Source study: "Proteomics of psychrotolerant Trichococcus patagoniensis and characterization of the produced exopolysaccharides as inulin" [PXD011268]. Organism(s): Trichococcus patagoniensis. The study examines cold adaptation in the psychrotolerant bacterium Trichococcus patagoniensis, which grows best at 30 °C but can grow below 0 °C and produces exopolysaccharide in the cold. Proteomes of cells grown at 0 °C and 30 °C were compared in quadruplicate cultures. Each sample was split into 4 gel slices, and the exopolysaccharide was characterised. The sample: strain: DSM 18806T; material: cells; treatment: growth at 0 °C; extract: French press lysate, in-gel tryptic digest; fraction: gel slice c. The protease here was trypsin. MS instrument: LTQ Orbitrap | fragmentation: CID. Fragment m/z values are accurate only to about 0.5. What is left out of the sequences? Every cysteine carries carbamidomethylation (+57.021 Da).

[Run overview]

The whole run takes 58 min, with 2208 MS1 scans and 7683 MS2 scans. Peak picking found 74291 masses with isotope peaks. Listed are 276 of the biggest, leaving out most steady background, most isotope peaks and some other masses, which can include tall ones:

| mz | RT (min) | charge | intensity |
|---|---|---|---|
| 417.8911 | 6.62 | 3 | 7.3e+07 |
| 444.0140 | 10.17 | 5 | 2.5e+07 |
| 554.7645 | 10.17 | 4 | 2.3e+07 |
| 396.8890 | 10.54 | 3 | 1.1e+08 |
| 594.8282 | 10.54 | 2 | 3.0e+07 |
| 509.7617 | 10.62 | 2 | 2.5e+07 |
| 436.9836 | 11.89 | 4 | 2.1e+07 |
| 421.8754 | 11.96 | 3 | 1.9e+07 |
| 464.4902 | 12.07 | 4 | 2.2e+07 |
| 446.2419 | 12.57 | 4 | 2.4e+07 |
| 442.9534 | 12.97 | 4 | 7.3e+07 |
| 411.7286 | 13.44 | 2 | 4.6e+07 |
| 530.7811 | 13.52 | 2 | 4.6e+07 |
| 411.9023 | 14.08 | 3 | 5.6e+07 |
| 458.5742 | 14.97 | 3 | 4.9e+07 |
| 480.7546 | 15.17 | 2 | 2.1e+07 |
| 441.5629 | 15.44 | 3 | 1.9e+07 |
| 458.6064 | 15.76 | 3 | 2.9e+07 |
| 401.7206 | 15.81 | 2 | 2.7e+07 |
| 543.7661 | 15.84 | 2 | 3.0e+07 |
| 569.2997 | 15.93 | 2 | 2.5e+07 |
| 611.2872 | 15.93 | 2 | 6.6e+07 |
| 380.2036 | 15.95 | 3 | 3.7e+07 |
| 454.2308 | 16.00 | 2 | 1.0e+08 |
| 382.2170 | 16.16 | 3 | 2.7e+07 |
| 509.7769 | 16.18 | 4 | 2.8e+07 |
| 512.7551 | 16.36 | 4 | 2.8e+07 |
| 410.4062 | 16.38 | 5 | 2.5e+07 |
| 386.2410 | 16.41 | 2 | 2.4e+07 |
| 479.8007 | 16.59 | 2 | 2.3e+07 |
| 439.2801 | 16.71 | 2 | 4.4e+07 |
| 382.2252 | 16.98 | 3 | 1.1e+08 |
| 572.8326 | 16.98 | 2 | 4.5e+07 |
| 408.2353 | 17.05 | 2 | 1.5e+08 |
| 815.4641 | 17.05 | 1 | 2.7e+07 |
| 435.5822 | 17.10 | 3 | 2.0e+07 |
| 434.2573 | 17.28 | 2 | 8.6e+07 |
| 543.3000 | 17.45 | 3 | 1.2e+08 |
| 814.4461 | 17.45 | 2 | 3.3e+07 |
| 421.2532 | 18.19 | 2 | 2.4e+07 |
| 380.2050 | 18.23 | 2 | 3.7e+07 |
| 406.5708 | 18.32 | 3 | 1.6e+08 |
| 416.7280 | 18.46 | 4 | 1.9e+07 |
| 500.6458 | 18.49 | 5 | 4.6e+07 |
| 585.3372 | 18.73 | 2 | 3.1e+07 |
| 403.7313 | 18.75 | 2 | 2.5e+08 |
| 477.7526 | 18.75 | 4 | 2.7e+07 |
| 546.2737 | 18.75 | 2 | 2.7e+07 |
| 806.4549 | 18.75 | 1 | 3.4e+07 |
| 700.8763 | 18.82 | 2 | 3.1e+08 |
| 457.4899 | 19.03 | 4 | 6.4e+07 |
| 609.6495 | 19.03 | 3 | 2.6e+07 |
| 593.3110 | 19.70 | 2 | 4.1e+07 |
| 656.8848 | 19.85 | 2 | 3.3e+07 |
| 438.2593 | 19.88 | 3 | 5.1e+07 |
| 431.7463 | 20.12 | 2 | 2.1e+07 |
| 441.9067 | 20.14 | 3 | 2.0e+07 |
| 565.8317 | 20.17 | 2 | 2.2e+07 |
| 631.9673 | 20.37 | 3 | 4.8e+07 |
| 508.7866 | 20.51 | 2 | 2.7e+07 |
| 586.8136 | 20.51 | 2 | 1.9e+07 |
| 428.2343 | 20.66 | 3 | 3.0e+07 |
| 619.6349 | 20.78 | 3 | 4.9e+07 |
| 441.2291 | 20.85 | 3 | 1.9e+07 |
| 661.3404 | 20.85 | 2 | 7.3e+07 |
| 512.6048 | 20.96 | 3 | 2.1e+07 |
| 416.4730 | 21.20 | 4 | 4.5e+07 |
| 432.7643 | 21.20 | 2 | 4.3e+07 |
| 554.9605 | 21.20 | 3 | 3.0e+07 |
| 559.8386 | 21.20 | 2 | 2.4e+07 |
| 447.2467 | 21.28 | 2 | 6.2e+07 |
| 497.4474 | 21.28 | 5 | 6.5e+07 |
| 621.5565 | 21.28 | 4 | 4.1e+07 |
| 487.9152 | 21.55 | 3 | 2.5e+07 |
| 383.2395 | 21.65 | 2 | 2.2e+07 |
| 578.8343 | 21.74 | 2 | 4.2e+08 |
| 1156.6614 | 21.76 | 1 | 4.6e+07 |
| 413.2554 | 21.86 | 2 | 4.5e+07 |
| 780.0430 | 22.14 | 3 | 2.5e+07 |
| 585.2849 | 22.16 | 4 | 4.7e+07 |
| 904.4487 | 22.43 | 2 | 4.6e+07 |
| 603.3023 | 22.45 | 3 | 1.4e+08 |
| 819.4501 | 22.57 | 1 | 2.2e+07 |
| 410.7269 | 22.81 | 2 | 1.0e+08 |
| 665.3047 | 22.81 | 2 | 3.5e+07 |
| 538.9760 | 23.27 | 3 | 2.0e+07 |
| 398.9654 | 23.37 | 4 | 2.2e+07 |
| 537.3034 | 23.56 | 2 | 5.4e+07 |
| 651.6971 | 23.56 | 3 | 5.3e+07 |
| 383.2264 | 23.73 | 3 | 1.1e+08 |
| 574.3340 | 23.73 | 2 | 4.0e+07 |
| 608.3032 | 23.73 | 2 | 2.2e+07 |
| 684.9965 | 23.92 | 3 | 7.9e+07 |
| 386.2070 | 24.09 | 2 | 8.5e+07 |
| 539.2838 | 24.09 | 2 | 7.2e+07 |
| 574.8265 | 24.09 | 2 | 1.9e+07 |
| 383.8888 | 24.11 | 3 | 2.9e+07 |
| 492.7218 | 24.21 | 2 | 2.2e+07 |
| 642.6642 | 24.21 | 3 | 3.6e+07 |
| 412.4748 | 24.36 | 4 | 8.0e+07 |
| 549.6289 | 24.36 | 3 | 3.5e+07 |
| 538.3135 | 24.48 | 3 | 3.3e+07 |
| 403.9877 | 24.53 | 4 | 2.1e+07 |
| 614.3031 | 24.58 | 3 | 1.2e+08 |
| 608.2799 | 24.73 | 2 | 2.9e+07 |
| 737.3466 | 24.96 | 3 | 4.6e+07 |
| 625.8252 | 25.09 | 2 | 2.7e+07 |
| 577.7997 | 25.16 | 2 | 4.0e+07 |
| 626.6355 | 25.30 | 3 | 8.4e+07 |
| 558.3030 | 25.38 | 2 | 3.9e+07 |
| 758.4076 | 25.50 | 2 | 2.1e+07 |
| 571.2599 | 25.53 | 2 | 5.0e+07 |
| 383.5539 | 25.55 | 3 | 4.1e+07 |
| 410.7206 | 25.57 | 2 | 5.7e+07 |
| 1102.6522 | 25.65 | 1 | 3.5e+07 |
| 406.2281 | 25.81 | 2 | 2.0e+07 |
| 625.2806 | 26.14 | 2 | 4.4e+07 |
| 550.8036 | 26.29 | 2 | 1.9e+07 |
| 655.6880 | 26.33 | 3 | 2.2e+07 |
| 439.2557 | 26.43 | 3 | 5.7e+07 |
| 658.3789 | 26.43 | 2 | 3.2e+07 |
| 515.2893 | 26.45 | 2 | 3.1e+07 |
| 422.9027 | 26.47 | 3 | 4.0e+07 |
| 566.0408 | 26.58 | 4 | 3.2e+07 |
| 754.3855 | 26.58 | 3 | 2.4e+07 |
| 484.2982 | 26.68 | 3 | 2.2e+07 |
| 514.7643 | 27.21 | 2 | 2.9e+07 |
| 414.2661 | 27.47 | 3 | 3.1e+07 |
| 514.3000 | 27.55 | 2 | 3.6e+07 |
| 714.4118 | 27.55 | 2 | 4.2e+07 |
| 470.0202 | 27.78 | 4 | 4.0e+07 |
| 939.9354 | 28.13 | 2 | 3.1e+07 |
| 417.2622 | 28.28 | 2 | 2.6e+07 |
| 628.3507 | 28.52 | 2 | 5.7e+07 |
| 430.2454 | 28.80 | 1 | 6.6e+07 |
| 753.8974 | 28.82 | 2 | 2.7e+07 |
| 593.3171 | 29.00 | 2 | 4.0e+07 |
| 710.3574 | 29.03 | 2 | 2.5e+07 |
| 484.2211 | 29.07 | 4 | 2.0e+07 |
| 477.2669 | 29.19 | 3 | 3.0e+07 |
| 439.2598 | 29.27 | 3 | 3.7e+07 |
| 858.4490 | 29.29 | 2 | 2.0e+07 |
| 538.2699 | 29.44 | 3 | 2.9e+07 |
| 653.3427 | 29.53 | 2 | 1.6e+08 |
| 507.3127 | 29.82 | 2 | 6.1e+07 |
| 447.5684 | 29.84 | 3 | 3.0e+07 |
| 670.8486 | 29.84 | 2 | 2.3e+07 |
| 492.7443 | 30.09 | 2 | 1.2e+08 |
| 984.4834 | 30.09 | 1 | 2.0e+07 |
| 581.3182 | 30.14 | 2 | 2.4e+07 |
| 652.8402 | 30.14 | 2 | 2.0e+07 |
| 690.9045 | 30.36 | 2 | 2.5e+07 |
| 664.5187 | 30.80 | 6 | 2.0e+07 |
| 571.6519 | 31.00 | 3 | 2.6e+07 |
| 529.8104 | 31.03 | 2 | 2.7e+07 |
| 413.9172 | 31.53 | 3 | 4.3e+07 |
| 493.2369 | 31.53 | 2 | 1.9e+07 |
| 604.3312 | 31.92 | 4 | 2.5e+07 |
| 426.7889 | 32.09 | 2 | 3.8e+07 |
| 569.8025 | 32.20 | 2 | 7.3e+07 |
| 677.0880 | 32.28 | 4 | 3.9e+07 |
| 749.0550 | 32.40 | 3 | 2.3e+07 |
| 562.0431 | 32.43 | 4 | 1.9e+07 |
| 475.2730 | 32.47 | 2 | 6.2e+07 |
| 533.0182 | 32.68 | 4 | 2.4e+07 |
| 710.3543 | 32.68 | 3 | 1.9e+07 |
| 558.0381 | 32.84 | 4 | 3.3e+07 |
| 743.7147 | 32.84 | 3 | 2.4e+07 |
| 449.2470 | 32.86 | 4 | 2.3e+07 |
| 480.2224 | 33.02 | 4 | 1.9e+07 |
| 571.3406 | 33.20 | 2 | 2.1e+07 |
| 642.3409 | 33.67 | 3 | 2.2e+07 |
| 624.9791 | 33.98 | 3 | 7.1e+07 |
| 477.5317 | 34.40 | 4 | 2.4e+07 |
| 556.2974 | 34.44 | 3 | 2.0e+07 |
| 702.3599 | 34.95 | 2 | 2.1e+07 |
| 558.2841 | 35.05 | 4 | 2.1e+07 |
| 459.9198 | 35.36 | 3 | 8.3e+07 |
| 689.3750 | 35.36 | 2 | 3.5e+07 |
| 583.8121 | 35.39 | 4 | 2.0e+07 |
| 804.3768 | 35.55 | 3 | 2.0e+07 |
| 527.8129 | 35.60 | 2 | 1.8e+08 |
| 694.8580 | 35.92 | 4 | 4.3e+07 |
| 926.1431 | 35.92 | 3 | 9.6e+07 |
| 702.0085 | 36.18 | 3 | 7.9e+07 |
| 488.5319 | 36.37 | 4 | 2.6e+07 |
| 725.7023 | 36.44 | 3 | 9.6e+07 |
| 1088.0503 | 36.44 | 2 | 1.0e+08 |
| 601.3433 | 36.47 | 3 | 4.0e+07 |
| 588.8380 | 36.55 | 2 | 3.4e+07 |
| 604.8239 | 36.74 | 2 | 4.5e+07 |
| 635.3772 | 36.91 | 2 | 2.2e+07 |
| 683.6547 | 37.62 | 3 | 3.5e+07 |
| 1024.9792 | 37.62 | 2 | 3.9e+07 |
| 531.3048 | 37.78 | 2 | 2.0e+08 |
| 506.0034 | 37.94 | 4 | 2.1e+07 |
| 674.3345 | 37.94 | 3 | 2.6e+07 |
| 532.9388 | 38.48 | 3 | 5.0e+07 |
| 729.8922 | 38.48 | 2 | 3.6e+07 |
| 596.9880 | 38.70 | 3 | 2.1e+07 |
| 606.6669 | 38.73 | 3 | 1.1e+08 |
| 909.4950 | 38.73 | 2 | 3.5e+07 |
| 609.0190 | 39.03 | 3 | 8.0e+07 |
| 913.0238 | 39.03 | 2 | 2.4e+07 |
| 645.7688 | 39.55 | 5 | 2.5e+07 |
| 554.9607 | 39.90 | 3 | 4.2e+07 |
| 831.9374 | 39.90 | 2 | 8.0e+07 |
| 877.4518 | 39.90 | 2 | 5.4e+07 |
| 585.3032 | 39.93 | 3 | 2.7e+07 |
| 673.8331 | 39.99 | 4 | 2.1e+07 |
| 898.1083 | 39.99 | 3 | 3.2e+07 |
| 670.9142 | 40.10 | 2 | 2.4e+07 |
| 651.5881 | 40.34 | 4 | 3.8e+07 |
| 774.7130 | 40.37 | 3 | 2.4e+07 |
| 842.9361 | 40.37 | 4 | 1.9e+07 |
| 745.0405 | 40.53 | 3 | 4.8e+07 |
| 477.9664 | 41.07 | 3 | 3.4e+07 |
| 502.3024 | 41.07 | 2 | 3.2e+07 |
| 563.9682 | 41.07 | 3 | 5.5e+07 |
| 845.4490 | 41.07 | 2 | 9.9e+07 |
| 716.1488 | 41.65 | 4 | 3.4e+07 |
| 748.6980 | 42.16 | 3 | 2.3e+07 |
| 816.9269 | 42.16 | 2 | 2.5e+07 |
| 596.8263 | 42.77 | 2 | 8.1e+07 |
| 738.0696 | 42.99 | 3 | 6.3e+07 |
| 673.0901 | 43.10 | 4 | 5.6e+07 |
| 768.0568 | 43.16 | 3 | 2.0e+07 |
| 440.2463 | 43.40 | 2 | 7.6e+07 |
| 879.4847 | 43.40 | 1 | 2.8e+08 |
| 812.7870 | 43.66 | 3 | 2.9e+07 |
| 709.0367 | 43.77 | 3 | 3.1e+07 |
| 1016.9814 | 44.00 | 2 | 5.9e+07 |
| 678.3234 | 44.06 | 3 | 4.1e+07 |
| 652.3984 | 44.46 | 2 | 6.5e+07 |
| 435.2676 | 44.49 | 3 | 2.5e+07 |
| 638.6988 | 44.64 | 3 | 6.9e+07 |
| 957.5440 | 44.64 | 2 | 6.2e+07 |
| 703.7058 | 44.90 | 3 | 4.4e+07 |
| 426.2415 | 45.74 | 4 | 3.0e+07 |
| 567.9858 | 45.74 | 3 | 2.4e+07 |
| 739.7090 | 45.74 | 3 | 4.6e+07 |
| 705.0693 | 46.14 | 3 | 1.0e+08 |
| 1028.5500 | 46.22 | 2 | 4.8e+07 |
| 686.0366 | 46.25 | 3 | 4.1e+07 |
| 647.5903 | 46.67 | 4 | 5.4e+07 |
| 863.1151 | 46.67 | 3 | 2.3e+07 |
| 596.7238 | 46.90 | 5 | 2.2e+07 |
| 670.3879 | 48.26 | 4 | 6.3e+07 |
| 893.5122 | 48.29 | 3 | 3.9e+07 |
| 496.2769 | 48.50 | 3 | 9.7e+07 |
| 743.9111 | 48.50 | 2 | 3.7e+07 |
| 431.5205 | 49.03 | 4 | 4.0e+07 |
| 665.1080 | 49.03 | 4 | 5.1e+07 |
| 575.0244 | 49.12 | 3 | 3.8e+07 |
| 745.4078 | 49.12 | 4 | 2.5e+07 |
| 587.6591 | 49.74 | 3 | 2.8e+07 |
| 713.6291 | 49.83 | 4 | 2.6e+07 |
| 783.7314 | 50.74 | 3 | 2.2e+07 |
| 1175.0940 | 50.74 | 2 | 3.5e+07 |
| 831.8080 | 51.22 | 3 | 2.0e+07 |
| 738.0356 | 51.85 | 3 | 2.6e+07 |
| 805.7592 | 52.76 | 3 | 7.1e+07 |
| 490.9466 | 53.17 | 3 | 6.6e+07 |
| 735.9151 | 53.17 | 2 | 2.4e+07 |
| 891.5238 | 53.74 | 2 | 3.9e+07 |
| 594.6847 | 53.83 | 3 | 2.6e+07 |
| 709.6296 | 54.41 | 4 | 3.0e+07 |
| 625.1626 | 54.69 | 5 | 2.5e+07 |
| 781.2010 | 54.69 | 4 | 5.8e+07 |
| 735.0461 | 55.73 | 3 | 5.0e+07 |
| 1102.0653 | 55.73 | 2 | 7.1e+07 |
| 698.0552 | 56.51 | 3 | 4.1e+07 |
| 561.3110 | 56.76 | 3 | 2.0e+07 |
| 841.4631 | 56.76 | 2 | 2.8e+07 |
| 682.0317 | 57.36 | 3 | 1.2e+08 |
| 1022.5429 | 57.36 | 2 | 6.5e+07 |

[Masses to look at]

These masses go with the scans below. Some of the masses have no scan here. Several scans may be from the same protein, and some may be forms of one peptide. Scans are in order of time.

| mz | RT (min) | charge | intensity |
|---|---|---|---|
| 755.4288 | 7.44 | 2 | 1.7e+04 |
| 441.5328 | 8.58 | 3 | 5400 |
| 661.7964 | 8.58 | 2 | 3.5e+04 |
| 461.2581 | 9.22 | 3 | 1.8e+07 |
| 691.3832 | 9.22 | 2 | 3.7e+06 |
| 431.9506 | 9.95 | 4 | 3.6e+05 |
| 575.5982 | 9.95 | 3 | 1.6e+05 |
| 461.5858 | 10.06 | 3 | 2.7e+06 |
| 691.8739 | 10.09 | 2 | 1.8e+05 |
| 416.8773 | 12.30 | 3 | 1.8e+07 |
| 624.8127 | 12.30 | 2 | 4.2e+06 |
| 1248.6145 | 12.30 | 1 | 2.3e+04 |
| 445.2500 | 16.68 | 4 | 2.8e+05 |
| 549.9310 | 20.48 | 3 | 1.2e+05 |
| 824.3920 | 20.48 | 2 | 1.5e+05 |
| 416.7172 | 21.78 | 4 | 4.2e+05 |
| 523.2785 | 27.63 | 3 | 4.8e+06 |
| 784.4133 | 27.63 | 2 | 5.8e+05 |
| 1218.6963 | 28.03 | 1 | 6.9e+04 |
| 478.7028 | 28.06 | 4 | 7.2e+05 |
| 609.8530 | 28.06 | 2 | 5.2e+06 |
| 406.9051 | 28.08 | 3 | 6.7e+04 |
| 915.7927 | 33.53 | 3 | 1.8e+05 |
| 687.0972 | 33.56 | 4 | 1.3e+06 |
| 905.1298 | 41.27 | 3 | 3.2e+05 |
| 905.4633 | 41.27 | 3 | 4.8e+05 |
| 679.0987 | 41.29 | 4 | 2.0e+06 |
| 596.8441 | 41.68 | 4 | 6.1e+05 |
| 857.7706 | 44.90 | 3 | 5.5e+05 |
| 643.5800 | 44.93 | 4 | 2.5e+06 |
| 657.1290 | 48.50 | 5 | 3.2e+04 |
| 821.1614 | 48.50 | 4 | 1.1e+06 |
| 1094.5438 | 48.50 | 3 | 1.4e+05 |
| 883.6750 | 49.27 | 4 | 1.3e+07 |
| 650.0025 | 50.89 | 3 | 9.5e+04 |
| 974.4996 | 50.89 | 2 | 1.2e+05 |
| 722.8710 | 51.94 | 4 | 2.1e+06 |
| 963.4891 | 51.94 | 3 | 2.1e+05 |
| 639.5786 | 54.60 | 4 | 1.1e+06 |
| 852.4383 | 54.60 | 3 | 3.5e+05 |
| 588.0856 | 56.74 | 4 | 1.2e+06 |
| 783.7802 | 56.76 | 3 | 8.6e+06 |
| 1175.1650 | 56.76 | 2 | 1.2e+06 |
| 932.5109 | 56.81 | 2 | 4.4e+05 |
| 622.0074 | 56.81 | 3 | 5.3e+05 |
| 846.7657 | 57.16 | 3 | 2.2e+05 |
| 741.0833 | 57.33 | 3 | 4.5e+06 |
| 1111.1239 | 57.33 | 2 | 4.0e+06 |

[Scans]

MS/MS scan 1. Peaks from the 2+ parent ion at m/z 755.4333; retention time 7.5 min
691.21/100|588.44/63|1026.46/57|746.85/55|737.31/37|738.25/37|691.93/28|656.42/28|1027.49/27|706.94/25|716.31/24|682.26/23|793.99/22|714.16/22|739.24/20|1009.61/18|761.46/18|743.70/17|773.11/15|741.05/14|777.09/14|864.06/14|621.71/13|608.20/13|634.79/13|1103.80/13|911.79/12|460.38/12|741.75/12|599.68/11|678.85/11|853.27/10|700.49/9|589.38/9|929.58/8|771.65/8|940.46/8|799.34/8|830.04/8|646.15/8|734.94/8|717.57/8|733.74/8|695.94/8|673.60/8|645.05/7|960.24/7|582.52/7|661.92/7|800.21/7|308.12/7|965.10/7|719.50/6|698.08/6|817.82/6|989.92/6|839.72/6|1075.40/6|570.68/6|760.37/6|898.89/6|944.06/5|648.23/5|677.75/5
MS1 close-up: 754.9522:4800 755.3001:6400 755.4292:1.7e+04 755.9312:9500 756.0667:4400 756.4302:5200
Fragment matches: 588.44 y5; 1026.46 y9; 656.42 y12²⁺; 1027.49 y9 iso1; 716.31 y6; 589.38 y5 iso1; 929.58 y8; 570.68 y10²⁺
Putative peptide: VVNGNPNVKPSTRK, probability 99%

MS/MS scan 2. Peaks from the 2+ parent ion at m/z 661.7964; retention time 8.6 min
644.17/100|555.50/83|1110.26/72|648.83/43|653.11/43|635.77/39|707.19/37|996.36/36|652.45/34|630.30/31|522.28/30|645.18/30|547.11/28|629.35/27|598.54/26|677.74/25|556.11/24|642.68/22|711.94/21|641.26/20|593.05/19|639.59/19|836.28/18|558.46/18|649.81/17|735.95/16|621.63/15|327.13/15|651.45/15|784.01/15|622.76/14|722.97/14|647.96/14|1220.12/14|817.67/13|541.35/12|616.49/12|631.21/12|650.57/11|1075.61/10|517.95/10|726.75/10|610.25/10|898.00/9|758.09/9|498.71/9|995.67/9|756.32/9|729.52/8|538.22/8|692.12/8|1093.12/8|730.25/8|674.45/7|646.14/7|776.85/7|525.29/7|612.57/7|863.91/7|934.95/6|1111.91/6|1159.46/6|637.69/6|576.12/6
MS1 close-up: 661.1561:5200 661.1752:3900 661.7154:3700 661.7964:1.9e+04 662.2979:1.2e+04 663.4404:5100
Fragment matches: 555.50 y9²⁺; 1110.26 y9; 653.11 precursor-H2O²⁺; 707.19 y6; 996.36 y8; 522.28 y4; 593.05 y5; 836.28 y7; 327.13 b3; 498.71 y8²⁺; 730.25 b6; 1159.46 b10-NH3; 576.12 y5-NH3
Putative peptide: LVNCENANM(ox)NK, probability 99%

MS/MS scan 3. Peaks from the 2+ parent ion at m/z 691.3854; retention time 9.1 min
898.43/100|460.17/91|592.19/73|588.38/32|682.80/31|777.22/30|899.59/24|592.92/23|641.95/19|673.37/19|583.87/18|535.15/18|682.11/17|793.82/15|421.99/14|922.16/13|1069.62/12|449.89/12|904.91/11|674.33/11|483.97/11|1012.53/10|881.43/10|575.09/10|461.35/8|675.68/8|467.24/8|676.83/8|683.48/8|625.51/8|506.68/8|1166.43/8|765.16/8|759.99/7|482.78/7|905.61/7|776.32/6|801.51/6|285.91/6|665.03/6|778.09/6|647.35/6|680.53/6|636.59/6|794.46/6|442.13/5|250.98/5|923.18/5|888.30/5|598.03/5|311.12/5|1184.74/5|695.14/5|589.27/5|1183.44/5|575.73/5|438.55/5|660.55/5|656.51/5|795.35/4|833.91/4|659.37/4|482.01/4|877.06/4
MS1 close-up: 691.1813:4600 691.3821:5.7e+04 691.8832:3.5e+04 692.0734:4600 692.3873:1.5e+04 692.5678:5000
Relative to scan 1, this peptide measures about 128.10 Da lighter. Moved by the same mass, divided by the ion's charge: scan 1's y5 to 460.17 (y4 here), y6 to 588.38 (y5 here), y8 to 801.51 (y7 here), y9 to 898.43 (y8 here), y10²⁺ to 506.68 (y9²⁺ here).
Fragment matches: 898.43 y8; 460.17 y4; 592.19 y11²⁺; 588.38 y5; 899.59 y8 iso1; 641.95 y12²⁺; 535.15 y10²⁺; 682.11 precursor-H2O²⁺; 1069.62 y10; 449.89 y8²⁺; 483.97 b5; 1012.53 y9; 881.43 y8-NH3; 461.35 y4 iso1; 467.24 b5-NH3; 506.68 y9²⁺; 1166.43 y11-NH3; 776.32 b8-H2O; 801.51 y7; 794.46 b8; 442.13 y4-H2O; 695.14 b7; 589.27 y5 iso1; 1183.44 y11
Putative peptide: VVNGNPNVKPSTR, probability 99%

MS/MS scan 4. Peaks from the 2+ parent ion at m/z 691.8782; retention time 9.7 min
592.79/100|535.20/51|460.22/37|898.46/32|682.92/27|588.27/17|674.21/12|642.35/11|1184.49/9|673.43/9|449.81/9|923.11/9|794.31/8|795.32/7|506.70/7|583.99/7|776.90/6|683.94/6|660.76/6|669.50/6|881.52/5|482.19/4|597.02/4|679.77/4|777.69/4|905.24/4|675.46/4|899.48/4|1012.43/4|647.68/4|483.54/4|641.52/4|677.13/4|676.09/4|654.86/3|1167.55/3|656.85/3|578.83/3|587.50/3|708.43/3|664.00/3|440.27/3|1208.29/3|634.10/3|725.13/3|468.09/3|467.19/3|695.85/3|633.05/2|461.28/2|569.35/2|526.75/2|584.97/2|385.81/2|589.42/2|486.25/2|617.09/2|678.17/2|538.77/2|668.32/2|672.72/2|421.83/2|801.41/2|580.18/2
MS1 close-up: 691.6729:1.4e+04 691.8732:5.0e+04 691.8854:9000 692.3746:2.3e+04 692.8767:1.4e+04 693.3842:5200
Compared with scan 3, the neutral mass is about 0.99 Da heavier. Shared peaks include that scan's y5, y7, y8, y8²⁺, y9, y9²⁺, y10²⁺ and y12²⁺.
Fragment matches: 592.79 y11²⁺; 535.20 y10²⁺; 460.22 y4; 898.46 y8; 682.92 precursor-H2O²⁺; 588.27 y5; 642.35 y12²⁺; 1184.49 y11; 449.81 y8²⁺; 506.70 y9²⁺; 899.48 y8 iso1; 1012.43 y9; 1167.55 y11-NH3; 468.09 b5-NH3; 467.19 b5-H2O; 461.28 y4 iso1; 589.42 y5 iso1; 801.41 y7
Putative peptide: VVN(deam)GNPNVKPSTR, probability 99%

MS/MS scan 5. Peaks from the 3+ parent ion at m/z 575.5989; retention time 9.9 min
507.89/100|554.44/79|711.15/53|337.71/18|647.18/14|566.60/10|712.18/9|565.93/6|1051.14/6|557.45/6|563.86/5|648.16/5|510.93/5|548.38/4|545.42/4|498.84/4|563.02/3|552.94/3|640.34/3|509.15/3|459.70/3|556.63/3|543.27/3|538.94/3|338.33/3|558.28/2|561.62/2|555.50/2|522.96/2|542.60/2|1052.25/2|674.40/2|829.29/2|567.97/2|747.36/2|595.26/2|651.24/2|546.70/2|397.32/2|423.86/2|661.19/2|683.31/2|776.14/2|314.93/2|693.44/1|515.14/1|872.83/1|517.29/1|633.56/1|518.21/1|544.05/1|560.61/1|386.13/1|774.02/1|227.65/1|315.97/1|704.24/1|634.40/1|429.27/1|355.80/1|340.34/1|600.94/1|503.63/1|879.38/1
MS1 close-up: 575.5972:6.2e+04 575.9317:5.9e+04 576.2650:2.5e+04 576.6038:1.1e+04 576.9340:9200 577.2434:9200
Fragment matches: 507.89 y10²⁺; 711.15 b5 or y13²⁺; 337.71 y6²⁺
Putative peptide: M(ox)RYEDPAGDTGRQGR, probability 99%

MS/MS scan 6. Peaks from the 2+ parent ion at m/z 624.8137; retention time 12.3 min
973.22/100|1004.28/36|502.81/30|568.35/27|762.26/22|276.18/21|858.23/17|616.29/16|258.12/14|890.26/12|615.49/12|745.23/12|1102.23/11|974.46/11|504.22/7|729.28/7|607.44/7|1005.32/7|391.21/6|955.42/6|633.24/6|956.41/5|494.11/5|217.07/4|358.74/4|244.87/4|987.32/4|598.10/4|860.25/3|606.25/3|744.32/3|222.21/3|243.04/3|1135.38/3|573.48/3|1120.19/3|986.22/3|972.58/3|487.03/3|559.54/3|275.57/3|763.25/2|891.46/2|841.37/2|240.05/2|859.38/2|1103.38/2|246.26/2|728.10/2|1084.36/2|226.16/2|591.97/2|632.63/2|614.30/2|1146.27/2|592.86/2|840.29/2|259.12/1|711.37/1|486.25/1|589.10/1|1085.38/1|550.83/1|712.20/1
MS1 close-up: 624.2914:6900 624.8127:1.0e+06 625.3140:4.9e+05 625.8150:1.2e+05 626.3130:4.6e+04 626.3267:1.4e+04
Fragment matches: 973.22 b8; 1004.28 y8; 502.81 y8²⁺; 568.35 y9²⁺; 762.26 y6; 276.18 y2; 858.23 b7; 258.12 y2-H2O; 890.26 y7; 615.49 precursor-H2O²⁺; 745.23 b6; 1102.23 b9; 504.22 y4; 1005.32 y8 iso1; 391.21 y3; 955.42 b8-H2O; 633.24 y5; 217.07 a2; 244.87 b2; 987.32 y8-NH3; 598.10 b5-H2O; 744.32 y6-H2O; 1135.38 y9; 986.22 y8-H2O; 763.25 y6 iso1; 891.46 y7 iso1; 841.37 b7-NH3; 859.38 b7 iso1; 1103.38 b9 iso1
Putative peptide: IMNKEEIDEK, probability 99%

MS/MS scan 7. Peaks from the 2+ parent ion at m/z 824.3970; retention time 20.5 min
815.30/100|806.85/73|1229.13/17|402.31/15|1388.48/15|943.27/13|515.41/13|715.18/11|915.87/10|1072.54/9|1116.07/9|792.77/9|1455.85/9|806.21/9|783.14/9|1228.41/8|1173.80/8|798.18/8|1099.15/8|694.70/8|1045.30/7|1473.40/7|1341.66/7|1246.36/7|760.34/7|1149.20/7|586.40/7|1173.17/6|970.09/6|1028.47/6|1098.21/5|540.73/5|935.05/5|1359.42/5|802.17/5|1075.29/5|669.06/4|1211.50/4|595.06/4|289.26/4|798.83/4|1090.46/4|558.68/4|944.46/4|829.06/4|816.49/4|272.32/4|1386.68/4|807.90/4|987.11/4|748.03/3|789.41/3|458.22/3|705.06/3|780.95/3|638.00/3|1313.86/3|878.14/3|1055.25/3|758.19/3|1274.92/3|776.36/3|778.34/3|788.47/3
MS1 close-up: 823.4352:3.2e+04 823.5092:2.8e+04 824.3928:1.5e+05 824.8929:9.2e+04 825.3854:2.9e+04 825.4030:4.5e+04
Fragment matches: 815.30 precursor-H2O²⁺; 402.31 y3; 1388.48 y12; 943.27 y8; 515.41 y4; 715.18 y6; 1072.54 y9; 1116.07 b10-NH3; 1228.41 b11-H2O; 694.70 y12²⁺; 1045.30 b9-NH3; 1473.40 b13; 1246.36 b11; 760.34 y13²⁺; 586.40 y5; 1359.42 b12; 802.17 b7-NH3; 944.46 y8 iso1; 705.06 b6
Putative peptide: QMNTTENNEALLNR, probability 99%

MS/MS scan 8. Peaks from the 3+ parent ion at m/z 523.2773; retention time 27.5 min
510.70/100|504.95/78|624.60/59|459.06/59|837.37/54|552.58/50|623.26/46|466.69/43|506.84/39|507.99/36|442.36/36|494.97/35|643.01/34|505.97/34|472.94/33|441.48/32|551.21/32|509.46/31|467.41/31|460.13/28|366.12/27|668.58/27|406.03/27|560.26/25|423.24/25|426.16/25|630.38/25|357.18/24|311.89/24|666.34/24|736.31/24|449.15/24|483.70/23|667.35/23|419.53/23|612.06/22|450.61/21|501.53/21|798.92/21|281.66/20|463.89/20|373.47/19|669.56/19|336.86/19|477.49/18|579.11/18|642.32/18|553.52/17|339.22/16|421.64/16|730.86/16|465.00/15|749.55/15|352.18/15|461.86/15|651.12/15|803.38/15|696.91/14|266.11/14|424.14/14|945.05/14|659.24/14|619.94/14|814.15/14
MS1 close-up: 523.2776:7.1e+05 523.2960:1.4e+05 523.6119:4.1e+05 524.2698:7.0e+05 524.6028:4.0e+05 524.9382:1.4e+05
Fragment matches: 837.37 y7; 623.26 y5; 366.12 b6²⁺; 736.31 y6; 419.53 y7²⁺
Putative peptide: MEKQTITIYDVAR, probability 85%

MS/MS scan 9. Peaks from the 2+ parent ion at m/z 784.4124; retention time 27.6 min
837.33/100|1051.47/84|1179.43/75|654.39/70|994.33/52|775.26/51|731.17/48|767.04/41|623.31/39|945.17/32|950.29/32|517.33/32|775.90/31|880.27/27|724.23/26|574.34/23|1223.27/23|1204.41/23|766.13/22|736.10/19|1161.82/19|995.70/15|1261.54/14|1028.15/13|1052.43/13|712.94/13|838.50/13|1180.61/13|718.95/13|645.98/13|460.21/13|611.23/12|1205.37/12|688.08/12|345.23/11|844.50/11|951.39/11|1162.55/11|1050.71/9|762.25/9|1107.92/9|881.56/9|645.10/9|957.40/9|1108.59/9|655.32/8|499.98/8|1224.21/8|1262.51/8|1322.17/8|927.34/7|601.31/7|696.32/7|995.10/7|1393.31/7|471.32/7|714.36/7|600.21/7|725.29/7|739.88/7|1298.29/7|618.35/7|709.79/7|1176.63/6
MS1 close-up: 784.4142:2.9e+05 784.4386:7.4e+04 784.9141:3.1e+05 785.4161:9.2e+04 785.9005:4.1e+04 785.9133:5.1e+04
The same neutral mass as scan 8, in a different charge state and at about the same time. Shared peaks include that scan's y5, y6 and y7.
Fragment matches: 837.33 y7; 1051.47 y9; 1179.43 y10; 654.39 y11²⁺; 775.26 precursor-H2O²⁺; 731.17 b6; 623.31 y5; 945.17 b8; 950.29 y8; 517.33 b4 or y9-H2O²⁺; 1223.27 b10; 736.10 y6; 1052.43 y9 iso1; 838.50 y7 iso1; 1180.61 y10 iso1; 718.95 y12²⁺; 460.21 y4; 345.23 y3; 951.39 y8 iso1; 1108.59 b9; 499.98 b4-NH3; 1224.21 b10 iso1; 927.34 b8-H2O; 601.31 b5-NH3; 1393.31 b12; 600.21 b5-H2O; 618.35 b5; 709.79 y12-H2O²⁺
Putative peptide: MEKQTITIYDVAR, probability 99%

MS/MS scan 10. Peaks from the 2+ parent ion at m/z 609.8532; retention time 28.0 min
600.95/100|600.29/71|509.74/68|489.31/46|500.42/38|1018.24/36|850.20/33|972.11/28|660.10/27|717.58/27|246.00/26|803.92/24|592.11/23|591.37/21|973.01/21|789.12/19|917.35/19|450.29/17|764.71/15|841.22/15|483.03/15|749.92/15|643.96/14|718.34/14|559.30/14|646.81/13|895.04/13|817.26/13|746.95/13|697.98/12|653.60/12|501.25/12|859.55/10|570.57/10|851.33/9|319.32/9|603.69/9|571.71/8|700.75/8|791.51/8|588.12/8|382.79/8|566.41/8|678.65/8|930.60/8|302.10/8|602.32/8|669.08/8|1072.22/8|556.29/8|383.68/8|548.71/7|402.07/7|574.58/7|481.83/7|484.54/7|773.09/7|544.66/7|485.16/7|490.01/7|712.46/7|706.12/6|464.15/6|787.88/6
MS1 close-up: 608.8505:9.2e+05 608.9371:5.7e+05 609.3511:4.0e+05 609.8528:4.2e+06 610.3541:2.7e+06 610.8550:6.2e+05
Fragment matches: 600.95 precursor-H2O²⁺; 509.74 y9²⁺; 1018.24 y9; 660.10 b6 or y6; 246.00 y2; 789.12 y7; 917.35 y8; 559.30 y5; 566.41 y10²⁺; 302.10 b3; 1072.22 b10; 402.07 a4
Putative peptide: SLTQETSLIVK, probability 99%

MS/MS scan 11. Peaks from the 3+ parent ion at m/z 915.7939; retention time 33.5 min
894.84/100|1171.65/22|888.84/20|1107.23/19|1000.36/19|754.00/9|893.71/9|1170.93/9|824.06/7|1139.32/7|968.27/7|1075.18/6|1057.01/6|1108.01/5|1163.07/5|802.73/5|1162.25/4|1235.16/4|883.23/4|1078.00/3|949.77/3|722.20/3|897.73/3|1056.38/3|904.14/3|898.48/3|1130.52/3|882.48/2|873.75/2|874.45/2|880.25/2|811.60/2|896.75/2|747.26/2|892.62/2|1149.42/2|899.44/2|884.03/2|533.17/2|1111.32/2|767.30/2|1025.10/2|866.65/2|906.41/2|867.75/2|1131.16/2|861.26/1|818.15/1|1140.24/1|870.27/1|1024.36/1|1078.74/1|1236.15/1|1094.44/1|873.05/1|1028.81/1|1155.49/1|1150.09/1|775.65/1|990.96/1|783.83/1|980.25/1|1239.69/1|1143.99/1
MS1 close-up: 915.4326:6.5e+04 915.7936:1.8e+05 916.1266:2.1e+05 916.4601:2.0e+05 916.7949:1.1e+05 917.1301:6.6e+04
Fragment matches: 1107.23 y20²⁺ or b19²⁺; 1000.36 y18²⁺; 754.00 y14²⁺; 1170.93 y21²⁺; 1235.16 y22²⁺; 949.77 y17²⁺; 811.60 y15²⁺
Putative peptide: M(ox)EKQTITIYDVAREANVSM(ox)ATVSR, probability 99%

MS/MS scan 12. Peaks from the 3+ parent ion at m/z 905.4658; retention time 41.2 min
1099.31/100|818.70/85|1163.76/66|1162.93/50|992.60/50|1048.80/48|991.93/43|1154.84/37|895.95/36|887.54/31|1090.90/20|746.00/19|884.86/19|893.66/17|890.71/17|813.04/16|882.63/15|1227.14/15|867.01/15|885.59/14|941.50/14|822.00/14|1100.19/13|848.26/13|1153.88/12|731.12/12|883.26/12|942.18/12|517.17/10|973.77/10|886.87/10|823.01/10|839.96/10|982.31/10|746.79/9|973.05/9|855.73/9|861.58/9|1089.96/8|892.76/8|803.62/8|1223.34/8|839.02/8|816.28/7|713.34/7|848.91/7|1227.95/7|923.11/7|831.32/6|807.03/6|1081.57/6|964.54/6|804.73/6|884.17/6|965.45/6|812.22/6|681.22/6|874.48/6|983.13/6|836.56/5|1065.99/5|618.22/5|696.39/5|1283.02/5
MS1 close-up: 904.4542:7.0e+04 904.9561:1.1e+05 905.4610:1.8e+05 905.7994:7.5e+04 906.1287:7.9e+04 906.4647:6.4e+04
Fragment matches: 1099.31 y20²⁺; 818.70 y22³⁺; 1162.93 y21²⁺; 1048.80 y19²⁺; 991.93 y18²⁺; 1090.90 b19²⁺ or y20-NH3²⁺; 746.00 y14²⁺; 884.86 y16²⁺; 941.50 y17²⁺; 517.17 b4; 839.96 b14²⁺; 982.31 b17²⁺; 973.05 b17-H2O²⁺; 861.58 y23³⁺; 803.62 y15²⁺; 713.34 b6-H2O; 964.54 y9; 618.22 b5; 696.39 y13²⁺
Putative peptide: MEKQTITIYDVAREANVSMATVSR at M+1, probability 99%

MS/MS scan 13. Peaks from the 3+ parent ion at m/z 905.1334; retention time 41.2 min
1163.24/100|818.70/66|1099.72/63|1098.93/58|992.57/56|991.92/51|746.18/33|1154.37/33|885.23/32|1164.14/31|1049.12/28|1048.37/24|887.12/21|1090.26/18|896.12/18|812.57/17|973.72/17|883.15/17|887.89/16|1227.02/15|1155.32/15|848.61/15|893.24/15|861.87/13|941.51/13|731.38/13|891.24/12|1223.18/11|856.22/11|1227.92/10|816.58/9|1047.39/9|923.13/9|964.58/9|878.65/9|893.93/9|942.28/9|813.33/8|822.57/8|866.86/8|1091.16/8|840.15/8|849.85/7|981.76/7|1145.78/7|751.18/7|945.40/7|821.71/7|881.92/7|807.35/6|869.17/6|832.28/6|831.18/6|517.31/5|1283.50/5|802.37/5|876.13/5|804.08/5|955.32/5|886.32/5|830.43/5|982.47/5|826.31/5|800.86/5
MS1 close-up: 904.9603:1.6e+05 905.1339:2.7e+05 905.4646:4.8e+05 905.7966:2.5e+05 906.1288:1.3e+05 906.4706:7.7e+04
Fragment matches: 1163.24 y21²⁺; 818.70 y22³⁺; 1098.93 y20²⁺; 991.92 y18²⁺; 746.18 y14²⁺; 885.23 y16²⁺; 1048.37 y19²⁺; 1227.02 y22²⁺ or b22²⁺; 941.51 y17²⁺; 731.38 b6; 964.58 y9; 840.15 b14²⁺; 945.40 b8; 517.31 b4
Putative peptide: MEKQTITIYDVAREANVSMATVSR, probability 99%

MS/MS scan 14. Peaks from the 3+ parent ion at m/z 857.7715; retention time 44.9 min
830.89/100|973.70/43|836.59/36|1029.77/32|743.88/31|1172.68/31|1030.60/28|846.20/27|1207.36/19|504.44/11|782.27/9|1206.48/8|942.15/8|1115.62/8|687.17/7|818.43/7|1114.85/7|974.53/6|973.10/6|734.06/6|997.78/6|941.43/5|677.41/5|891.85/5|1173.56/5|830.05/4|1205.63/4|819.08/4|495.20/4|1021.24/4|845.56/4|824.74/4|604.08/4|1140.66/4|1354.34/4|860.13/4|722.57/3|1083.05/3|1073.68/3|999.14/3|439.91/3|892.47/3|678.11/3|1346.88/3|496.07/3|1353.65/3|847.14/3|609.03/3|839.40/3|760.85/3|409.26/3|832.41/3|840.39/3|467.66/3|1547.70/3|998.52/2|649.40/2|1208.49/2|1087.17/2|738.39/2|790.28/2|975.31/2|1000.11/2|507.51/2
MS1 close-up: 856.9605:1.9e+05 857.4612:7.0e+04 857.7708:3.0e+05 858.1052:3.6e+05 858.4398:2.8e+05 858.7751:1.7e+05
Fragment matches: 973.70 y16²⁺; 1029.77 y17²⁺; 743.88 y19³⁺; 1172.68 y20²⁺; 504.44 y8²⁺; 782.27 y20³⁺; 1206.48 y10-NH3; 818.43 y14²⁺; 891.85 y15²⁺; 1205.63 y10-H2O; 409.26 y3
Putative peptide: QVDGIIYM(ox)GNKITDELRAEFSR, probability 99%

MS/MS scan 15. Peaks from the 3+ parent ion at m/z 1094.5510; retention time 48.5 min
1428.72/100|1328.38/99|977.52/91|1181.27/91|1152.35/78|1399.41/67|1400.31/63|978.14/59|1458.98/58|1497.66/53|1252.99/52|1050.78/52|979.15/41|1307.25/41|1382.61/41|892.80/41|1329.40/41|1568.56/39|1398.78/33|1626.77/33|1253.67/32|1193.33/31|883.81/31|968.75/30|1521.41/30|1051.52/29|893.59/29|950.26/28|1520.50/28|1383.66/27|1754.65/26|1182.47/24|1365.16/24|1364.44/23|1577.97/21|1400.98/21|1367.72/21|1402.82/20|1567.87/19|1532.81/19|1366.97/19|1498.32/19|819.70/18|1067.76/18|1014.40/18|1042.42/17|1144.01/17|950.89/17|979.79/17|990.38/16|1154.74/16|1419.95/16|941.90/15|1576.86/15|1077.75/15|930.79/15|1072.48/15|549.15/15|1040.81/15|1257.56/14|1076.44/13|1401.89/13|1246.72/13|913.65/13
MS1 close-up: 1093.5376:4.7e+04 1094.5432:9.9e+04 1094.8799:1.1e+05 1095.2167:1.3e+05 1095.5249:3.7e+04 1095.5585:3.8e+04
Fragment matches: 1428.72 y26²⁺; 1328.38 y12; 977.52 b18²⁺; 1181.27 y11; 1152.35 b11 or b21²⁺; 1399.41 y13; 1400.31 y13 iso1; 1458.98 b27²⁺; 1497.66 b14; 1252.99 b23²⁺; 1050.78 b19²⁺; 1307.25 y23²⁺; 1382.61 b13; 892.80 y16²⁺; 1329.40 y12 iso1; 1568.56 b29²⁺; 1626.77 b15; 1193.33 y21²⁺; 950.26 y17²⁺; 1520.50 y28²⁺; 1383.66 b13 iso1; 1754.65 b16; 1182.47 y11 iso1; 1364.44 y24²⁺ or b13-H2O; 1402.82 b26²⁺; 1532.81 b28²⁺; 1366.97 b25²⁺; 990.38 y27³⁺; 549.15 y5; 1257.56 y22²⁺; 1076.44 y10-H2O
Putative peptide: LQALGADVERVTEDEQKAFSDSDVEALFAK, probability 99%

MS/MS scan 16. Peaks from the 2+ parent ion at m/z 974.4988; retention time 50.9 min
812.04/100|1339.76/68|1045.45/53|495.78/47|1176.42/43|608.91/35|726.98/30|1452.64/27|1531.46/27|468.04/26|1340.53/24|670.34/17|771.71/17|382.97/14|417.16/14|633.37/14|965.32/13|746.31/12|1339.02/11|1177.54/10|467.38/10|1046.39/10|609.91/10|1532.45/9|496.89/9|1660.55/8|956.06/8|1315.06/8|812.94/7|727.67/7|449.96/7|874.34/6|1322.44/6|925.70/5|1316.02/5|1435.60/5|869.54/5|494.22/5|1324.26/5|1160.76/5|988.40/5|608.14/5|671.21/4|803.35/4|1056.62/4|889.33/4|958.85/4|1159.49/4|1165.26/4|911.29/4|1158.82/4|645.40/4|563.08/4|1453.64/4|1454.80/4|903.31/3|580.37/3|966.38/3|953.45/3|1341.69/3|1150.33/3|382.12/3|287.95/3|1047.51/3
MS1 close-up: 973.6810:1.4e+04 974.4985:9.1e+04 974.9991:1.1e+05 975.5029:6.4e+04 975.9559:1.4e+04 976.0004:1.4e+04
Fragment matches: 812.04 y14²⁺; 1339.76 y11; 1045.45 y9; 495.78 b5; 1176.42 y10; 608.91 b6; 726.98 y12²⁺; 1452.64 y12; 1531.46 b14; 468.04 a5; 670.34 y11²⁺; 382.97 b4; 417.16 y3; 633.37 y5; 965.32 precursor-H2O²⁺; 746.31 y6; 1177.54 y10 iso1; 1046.39 y9 iso1; 609.91 b6 iso1; 1532.45 b14 iso1; 496.89 b5 iso1; 1660.55 b15; 874.34 y7; 1322.44 y11-NH3; 1435.60 y12-NH3; 869.54 y15²⁺; 988.40 y8; 1159.49 y10-NH3; 1453.64 y12 iso1; 903.31 b8; 287.95 y2
Putative peptide: (pyro)-QVDGIIYMGNKITDELR, probability 99%

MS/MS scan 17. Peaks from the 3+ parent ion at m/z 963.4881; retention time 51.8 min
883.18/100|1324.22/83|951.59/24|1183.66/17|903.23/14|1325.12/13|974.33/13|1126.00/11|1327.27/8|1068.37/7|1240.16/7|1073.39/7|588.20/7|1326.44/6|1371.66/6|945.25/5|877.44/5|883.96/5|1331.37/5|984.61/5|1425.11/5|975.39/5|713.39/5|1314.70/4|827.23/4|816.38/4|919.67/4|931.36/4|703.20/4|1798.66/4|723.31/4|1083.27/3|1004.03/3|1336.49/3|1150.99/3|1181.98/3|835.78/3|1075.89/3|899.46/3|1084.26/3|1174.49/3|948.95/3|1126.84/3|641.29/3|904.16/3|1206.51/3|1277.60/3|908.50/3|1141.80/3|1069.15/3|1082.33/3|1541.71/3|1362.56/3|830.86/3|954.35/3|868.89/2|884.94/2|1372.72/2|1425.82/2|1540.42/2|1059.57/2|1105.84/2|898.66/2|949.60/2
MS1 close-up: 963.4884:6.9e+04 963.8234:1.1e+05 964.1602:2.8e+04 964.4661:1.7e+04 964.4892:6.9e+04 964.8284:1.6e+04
Fragment matches: 883.18 y24³⁺; 1324.22 y24²⁺; 1183.66 y21²⁺; 903.23 y8; 974.33 y9; 1126.00 y20²⁺; 1327.27 b24-H2O²⁺ or b24-NH3²⁺; 1068.37 y19²⁺; 1240.16 y22²⁺; 1073.39 y10; 588.20 y5; 1326.44 b12-NH3; 975.39 y9 iso1; 816.38 y7; 703.20 y6; 1798.66 b16-NH3; 1083.27 b10-NH3; 1004.03 y18²⁺; 1150.99 b21²⁺; 1084.26 b10-NH3 iso1; 904.16 y8 iso1; 1082.33 b10-H2O; 830.86 y15²⁺
Putative peptide: QLPALDDEFAKDVDEEVASLDELKAK, probability 99%

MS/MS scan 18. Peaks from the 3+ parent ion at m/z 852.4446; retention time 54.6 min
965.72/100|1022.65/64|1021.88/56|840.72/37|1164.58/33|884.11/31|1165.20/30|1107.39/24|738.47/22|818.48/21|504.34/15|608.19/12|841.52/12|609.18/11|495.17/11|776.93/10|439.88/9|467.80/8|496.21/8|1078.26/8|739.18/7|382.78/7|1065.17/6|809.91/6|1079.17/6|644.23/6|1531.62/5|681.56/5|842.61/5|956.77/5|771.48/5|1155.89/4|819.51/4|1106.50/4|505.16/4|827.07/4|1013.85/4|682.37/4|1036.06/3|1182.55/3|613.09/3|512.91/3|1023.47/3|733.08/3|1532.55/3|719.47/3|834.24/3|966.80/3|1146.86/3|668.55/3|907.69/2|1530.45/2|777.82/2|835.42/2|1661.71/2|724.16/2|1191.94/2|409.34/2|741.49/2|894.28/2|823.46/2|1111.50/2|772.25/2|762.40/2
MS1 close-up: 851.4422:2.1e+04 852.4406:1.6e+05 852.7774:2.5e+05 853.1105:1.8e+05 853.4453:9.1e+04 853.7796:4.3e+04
Compared with scan 14, this peptide measures about 15.98 Da lighter. Shared peaks include that scan's y3, y8²⁺ and y14²⁺. Moved by the same mass, divided by the ion's charge: scan 14's y15²⁺ to 884.11, y16²⁺ to 965.72, y17²⁺ to 1021.88, y19³⁺ to 738.47, y20²⁺ to 1164.58.
Fragment matches: 965.72 y16²⁺; 1021.88 y17²⁺; 1164.58 y20²⁺; 884.11 y15²⁺; 1107.39 y19²⁺; 738.47 y19³⁺; 818.48 y14²⁺; 504.34 y8²⁺; 608.19 b6-H2O; 495.17 b5-H2O; 776.93 y20³⁺; 439.88 y7²⁺; 771.48 b7-H2O; 733.08 y12²⁺; 409.34 y3
Putative peptide: QVDGIIYMGNKITDELRAEFSR, probability 99%

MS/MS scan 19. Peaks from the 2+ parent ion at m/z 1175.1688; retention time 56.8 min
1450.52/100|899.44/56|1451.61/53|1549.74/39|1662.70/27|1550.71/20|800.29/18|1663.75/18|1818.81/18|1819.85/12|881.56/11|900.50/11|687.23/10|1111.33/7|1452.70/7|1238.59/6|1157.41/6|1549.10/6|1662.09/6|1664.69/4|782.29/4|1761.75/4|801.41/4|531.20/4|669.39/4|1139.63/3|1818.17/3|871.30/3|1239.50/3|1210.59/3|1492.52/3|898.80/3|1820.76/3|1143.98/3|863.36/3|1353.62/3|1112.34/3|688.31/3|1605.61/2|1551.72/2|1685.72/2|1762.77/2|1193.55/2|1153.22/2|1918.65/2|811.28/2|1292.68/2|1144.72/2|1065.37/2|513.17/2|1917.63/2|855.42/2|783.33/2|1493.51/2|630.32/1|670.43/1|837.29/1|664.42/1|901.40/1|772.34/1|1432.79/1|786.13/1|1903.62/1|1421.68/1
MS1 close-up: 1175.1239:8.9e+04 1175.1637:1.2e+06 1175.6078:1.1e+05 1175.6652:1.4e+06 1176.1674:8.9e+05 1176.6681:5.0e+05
Fragment matches: 1450.52 y13; 899.44 b9; 1451.61 y13 iso1; 1549.74 y14; 1662.70 y15; 1550.71 y14 iso1; 800.29 b8; 1663.75 y15 iso1; 1818.81 y17; 1819.85 y17 iso1; 881.56 y16²⁺ or b9-H2O; 900.50 b9 iso1; 687.23 b7; 1238.59 y11; 782.29 b8-H2O; 1761.75 y16; 801.41 b8 iso1; 531.20 b5; 669.39 b7-H2O; 1139.63 y10; 871.30 a9; 1239.50 y11 iso1; 1210.59 b12; 1353.62 y12; 688.31 b7 iso1; 1685.72 b16; 1762.77 y16 iso1; 1193.55 b12-NH3; 811.28 y7; 513.17 b5-H2O; 670.43 b7-H2O iso1
Putative peptide: KTTTVGVIVPDVTNLFFASLAR, probability 99%

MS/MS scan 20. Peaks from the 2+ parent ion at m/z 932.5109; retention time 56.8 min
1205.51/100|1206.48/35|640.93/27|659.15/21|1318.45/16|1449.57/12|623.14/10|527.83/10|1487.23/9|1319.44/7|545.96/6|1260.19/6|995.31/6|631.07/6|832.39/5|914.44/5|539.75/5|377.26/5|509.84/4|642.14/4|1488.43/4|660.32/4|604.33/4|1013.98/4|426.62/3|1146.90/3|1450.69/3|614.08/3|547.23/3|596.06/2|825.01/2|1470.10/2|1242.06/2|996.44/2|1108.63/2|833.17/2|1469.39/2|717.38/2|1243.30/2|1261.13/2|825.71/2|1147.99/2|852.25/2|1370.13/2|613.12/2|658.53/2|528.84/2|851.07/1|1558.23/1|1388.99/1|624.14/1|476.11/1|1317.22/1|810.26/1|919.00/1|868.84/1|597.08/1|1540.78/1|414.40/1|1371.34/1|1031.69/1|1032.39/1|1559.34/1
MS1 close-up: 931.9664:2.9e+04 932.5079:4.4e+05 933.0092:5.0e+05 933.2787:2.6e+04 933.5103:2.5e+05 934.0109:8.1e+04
Fragment matches: 1205.51 y11; 1206.48 y11 iso1; 640.93 b6-H2O; 659.15 b6; 1318.45 y12; 1449.57 y13; 527.83 b5-H2O; 1319.44 y12 iso1; 995.31 y9; 832.39 y8; 377.26 y3; 660.32 b6 iso1; 604.33 y6; 1450.69 y13 iso1; 547.23 y5; 996.44 y9 iso1; 528.84 b5-H2O iso1
Putative peptide: LTSIMLPLYDIGAVAMR, probability 99%

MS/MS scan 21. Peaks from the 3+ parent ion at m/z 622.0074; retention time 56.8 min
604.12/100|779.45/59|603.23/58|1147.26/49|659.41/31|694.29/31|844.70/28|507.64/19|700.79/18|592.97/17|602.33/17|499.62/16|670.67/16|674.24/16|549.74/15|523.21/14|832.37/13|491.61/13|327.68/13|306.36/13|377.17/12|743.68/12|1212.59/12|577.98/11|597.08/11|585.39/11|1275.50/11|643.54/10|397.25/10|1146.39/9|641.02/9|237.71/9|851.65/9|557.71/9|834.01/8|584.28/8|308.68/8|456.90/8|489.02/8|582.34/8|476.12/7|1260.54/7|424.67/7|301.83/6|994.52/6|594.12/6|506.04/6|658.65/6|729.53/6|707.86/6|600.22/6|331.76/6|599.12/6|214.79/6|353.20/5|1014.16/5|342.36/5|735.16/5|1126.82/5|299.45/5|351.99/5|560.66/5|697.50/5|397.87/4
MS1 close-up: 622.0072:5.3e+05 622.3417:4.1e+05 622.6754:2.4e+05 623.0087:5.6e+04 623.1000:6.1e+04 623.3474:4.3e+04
The same neutral mass as scan 20, at another charge and at about the same time. The peaks in common include that scan's y3, y6 and y8.
Fragment matches: 604.12 y6; 779.45 b15²⁺; 603.23 y11²⁺; 659.41 b6 or b12²⁺; 832.37 y8; 306.36 y2; 377.17 y3; 397.25 b4-H2O; 476.12 y4; 1260.54 b11
Putative peptide: LTSIMLPLYDIGAVAMR, probability 99%

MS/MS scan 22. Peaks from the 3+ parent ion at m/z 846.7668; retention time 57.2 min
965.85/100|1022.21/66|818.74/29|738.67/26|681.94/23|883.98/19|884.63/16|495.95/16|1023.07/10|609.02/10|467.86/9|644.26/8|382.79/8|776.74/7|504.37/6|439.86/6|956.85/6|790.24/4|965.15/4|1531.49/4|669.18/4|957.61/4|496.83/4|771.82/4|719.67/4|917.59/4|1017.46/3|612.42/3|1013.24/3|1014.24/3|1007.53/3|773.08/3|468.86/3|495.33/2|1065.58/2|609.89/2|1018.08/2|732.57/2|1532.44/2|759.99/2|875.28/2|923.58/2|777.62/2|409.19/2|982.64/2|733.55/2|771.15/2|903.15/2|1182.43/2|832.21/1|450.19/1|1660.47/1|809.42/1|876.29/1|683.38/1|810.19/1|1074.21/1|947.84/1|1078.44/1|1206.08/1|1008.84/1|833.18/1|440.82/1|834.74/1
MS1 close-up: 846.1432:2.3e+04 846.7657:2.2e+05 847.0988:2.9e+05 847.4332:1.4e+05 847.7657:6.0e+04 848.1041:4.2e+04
Compared with scan 18, this peptide measures about 17.03 Da lighter. Recurring here: that scan's y14²⁺, y15²⁺, y17²⁺ and y20³⁺.
Fragment matches: 965.85 y16²⁺ or b17²⁺; 1022.21 y17²⁺; 818.74 y14²⁺; 883.98 y15²⁺; 495.95 b5; 609.02 y5; 644.26 y16³⁺ or b17³⁺; 382.79 b4 or y6²⁺; 776.74 y20³⁺; 790.24 y13²⁺; 1531.49 b14; 669.18 y11²⁺; 496.83 b5 iso1; 1065.58 b19²⁺; 609.89 y5 iso1; 1532.44 b14 iso1; 903.15 b8; 1074.21 b10
Putative peptide: (pyro)-QVDGIIYMGNKITDELRAEFSR, probability 99%

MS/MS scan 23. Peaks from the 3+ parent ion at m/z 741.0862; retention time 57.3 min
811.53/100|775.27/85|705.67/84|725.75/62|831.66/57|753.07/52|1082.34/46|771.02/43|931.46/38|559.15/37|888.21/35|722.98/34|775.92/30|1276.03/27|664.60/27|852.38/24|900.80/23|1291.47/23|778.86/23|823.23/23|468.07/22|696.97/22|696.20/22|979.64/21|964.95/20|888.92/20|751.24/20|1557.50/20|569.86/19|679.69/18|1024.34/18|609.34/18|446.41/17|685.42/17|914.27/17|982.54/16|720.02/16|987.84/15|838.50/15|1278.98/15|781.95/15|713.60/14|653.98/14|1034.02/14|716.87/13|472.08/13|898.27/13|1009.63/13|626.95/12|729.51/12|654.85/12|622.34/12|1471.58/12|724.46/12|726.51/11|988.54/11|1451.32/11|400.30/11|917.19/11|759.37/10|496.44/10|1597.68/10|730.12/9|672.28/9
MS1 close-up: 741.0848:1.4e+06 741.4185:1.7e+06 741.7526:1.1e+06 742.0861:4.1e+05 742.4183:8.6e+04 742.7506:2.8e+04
Against scan 19, this peptide measures about 128.09 Da lighter. Recurring here: scan 19's y7. Moved by the same mass: scan 19's b7 to 559.15 (b6 here), b8 to 672.28 (b7 here), b12 to 1082.34 (b11 here).
Fragment matches: 811.53 y7; 775.27 y14²⁺; 705.67 b14²⁺; 725.75 y13²⁺; 831.66 y15²⁺; 1082.34 b11; 559.15 b6; 888.21 b17²⁺; 696.97 b14-H2O²⁺; 979.64 b19-H2O²⁺; 1024.34 b20²⁺; 716.87 y13-H2O²⁺; 988.54 b19²⁺; 672.28 b7
Putative peptide: TTTVGVIVPDVTNLFFASLAR, probability 90%

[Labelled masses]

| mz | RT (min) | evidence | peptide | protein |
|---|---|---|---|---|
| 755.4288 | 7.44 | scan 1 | VVNGNPNVKPSTRK | Catabolite control protein A (A0A2T5IKK2) |
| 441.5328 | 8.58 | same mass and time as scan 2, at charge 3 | LVNCENANM(ox)NK | whiA |
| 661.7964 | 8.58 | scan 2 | LVNCENANM(ox)NK | whiA |
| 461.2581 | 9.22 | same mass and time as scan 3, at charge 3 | VVNGNPNVKPSTR | Catabolite control protein A (A0A2T5IKK2) |
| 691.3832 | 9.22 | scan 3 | VVNGNPNVKPSTR | Catabolite control protein A (A0A2T5IKK2) |
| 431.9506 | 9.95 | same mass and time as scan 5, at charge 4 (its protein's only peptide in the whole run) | M(ox)RYEDPAGDTGRQGR | LytR family transcriptional attenuator (A0A2T5IJX1) (rests on one peptide) |
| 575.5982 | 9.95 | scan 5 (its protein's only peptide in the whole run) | M(ox)RYEDPAGDTGRQGR | LytR family transcriptional attenuator (A0A2T5IJX1) (rests on one peptide) |
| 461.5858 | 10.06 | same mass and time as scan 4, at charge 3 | VVN(deam)GNPNVKPSTR | Catabolite control protein A (A0A2T5IKK2) |
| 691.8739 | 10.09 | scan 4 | VVN(deam)GNPNVKPSTR | Catabolite control protein A (A0A2T5IKK2) |
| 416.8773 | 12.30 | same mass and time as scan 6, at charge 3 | IMNKEEIDEK | Catabolite control protein A (A0A2T5IKK2) |
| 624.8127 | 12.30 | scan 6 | IMNKEEIDEK | Catabolite control protein A (A0A2T5IKK2) |
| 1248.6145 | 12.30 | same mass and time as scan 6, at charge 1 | IMNKEEIDEK | Catabolite control protein A (A0A2T5IKK2) |
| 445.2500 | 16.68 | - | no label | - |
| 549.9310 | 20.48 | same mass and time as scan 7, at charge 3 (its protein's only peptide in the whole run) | QMNTTENNEALLNR | rho (rests on one peptide) |
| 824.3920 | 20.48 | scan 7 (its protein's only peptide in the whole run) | QMNTTENNEALLNR | rho (rests on one peptide) |
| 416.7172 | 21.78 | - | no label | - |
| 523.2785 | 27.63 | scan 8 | MEKQTITIYDVAR | Catabolite control protein A (A0A2T5IKK2) |
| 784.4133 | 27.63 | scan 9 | MEKQTITIYDVAR | Catabolite control protein A (A0A2T5IKK2) |
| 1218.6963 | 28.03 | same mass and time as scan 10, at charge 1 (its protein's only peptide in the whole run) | SLTQETSLIVK | asnS (rests on one peptide) |
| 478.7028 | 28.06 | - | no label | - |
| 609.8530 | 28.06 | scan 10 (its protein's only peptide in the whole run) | SLTQETSLIVK | asnS (rests on one peptide) |
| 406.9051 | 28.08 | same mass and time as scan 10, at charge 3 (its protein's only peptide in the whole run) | SLTQETSLIVK | asnS (rests on one peptide) |
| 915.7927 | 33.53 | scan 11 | M(ox)EKQTITIYDVAREANVSM(ox)ATVSR | Catabolite control protein A (A0A2T5IKK2) |
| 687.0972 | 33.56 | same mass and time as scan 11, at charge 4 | M(ox)EKQTITIYDVAREANVSM(ox)ATVSR | Catabolite control protein A (A0A2T5IKK2) |
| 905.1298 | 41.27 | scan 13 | MEKQTITIYDVAREANVSMATVSR | Catabolite control protein A (A0A2T5IKK2) |
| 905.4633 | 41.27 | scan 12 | MEKQTITIYDVAREANVSMATVSR at M+1 | Catabolite control protein A (A0A2T5IKK2) |
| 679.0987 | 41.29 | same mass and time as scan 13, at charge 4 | MEKQTITIYDVAREANVSMATVSR | Catabolite control protein A (A0A2T5IKK2) |
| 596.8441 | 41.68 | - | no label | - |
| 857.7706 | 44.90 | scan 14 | QVDGIIYM(ox)GNKITDELRAEFSR | Catabolite control protein A (A0A2T5IKK2) |
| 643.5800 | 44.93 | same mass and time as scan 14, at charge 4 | QVDGIIYM(ox)GNKITDELRAEFSR | Catabolite control protein A (A0A2T5IKK2) |
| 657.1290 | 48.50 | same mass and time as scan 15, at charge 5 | LQALGADVERVTEDEQKAFSDSDVEALFAK | murA |
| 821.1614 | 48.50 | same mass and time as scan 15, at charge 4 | LQALGADVERVTEDEQKAFSDSDVEALFAK | murA |
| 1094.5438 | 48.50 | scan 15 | LQALGADVERVTEDEQKAFSDSDVEALFAK | murA |
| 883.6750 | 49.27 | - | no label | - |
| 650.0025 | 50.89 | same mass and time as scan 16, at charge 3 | (pyro)-QVDGIIYMGNKITDELR | Catabolite control protein A (A0A2T5IKK2) |
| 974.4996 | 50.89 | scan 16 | (pyro)-QVDGIIYMGNKITDELR | Catabolite control protein A (A0A2T5IKK2) |
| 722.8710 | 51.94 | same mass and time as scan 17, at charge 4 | QLPALDDEFAKDVDEEVASLDELKAK | tig |
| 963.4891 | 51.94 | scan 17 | QLPALDDEFAKDVDEEVASLDELKAK | tig |
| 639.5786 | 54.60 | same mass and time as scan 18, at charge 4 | QVDGIIYMGNKITDELRAEFSR | Catabolite control protein A (A0A2T5IKK2) |
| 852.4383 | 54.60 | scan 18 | QVDGIIYMGNKITDELRAEFSR | Catabolite control protein A (A0A2T5IKK2) |
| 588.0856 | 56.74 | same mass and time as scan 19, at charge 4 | KTTTVGVIVPDVTNLFFASLAR | Catabolite control protein A (A0A2T5IKK2) |
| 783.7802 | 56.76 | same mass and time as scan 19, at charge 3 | KTTTVGVIVPDVTNLFFASLAR | Catabolite control protein A (A0A2T5IKK2) |
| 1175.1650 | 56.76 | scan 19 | KTTTVGVIVPDVTNLFFASLAR | Catabolite control protein A (A0A2T5IKK2) |
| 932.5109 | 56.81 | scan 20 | LTSIMLPLYDIGAVAMR | Catabolite control protein A (A0A2T5IKK2) |
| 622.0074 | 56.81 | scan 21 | LTSIMLPLYDIGAVAMR | Catabolite control protein A (A0A2T5IKK2) |
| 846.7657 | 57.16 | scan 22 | (pyro)-QVDGIIYMGNKITDELRAEFSR | Catabolite control protein A (A0A2T5IKK2) |
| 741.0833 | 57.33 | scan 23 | TTTVGVIVPDVTNLFFASLAR | Catabolite control protein A (A0A2T5IKK2) |
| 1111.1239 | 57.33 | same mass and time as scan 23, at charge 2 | TTTVGVIVPDVTNLFFASLAR | Catabolite control protein A (A0A2T5IKK2) |

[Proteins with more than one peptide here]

- Scans 1, 3, 4, 6, 8, 9, 11, 12, 13, 14, 16, 18, 19, 20, 21, 22 and 23: 10 peptides of Catabolite control protein A (C8U37_109115, A0A2T5IKK2). These scans cover residues 1-38, 62-83, 119-140, 288-304 and 309-318 of its 336 residues.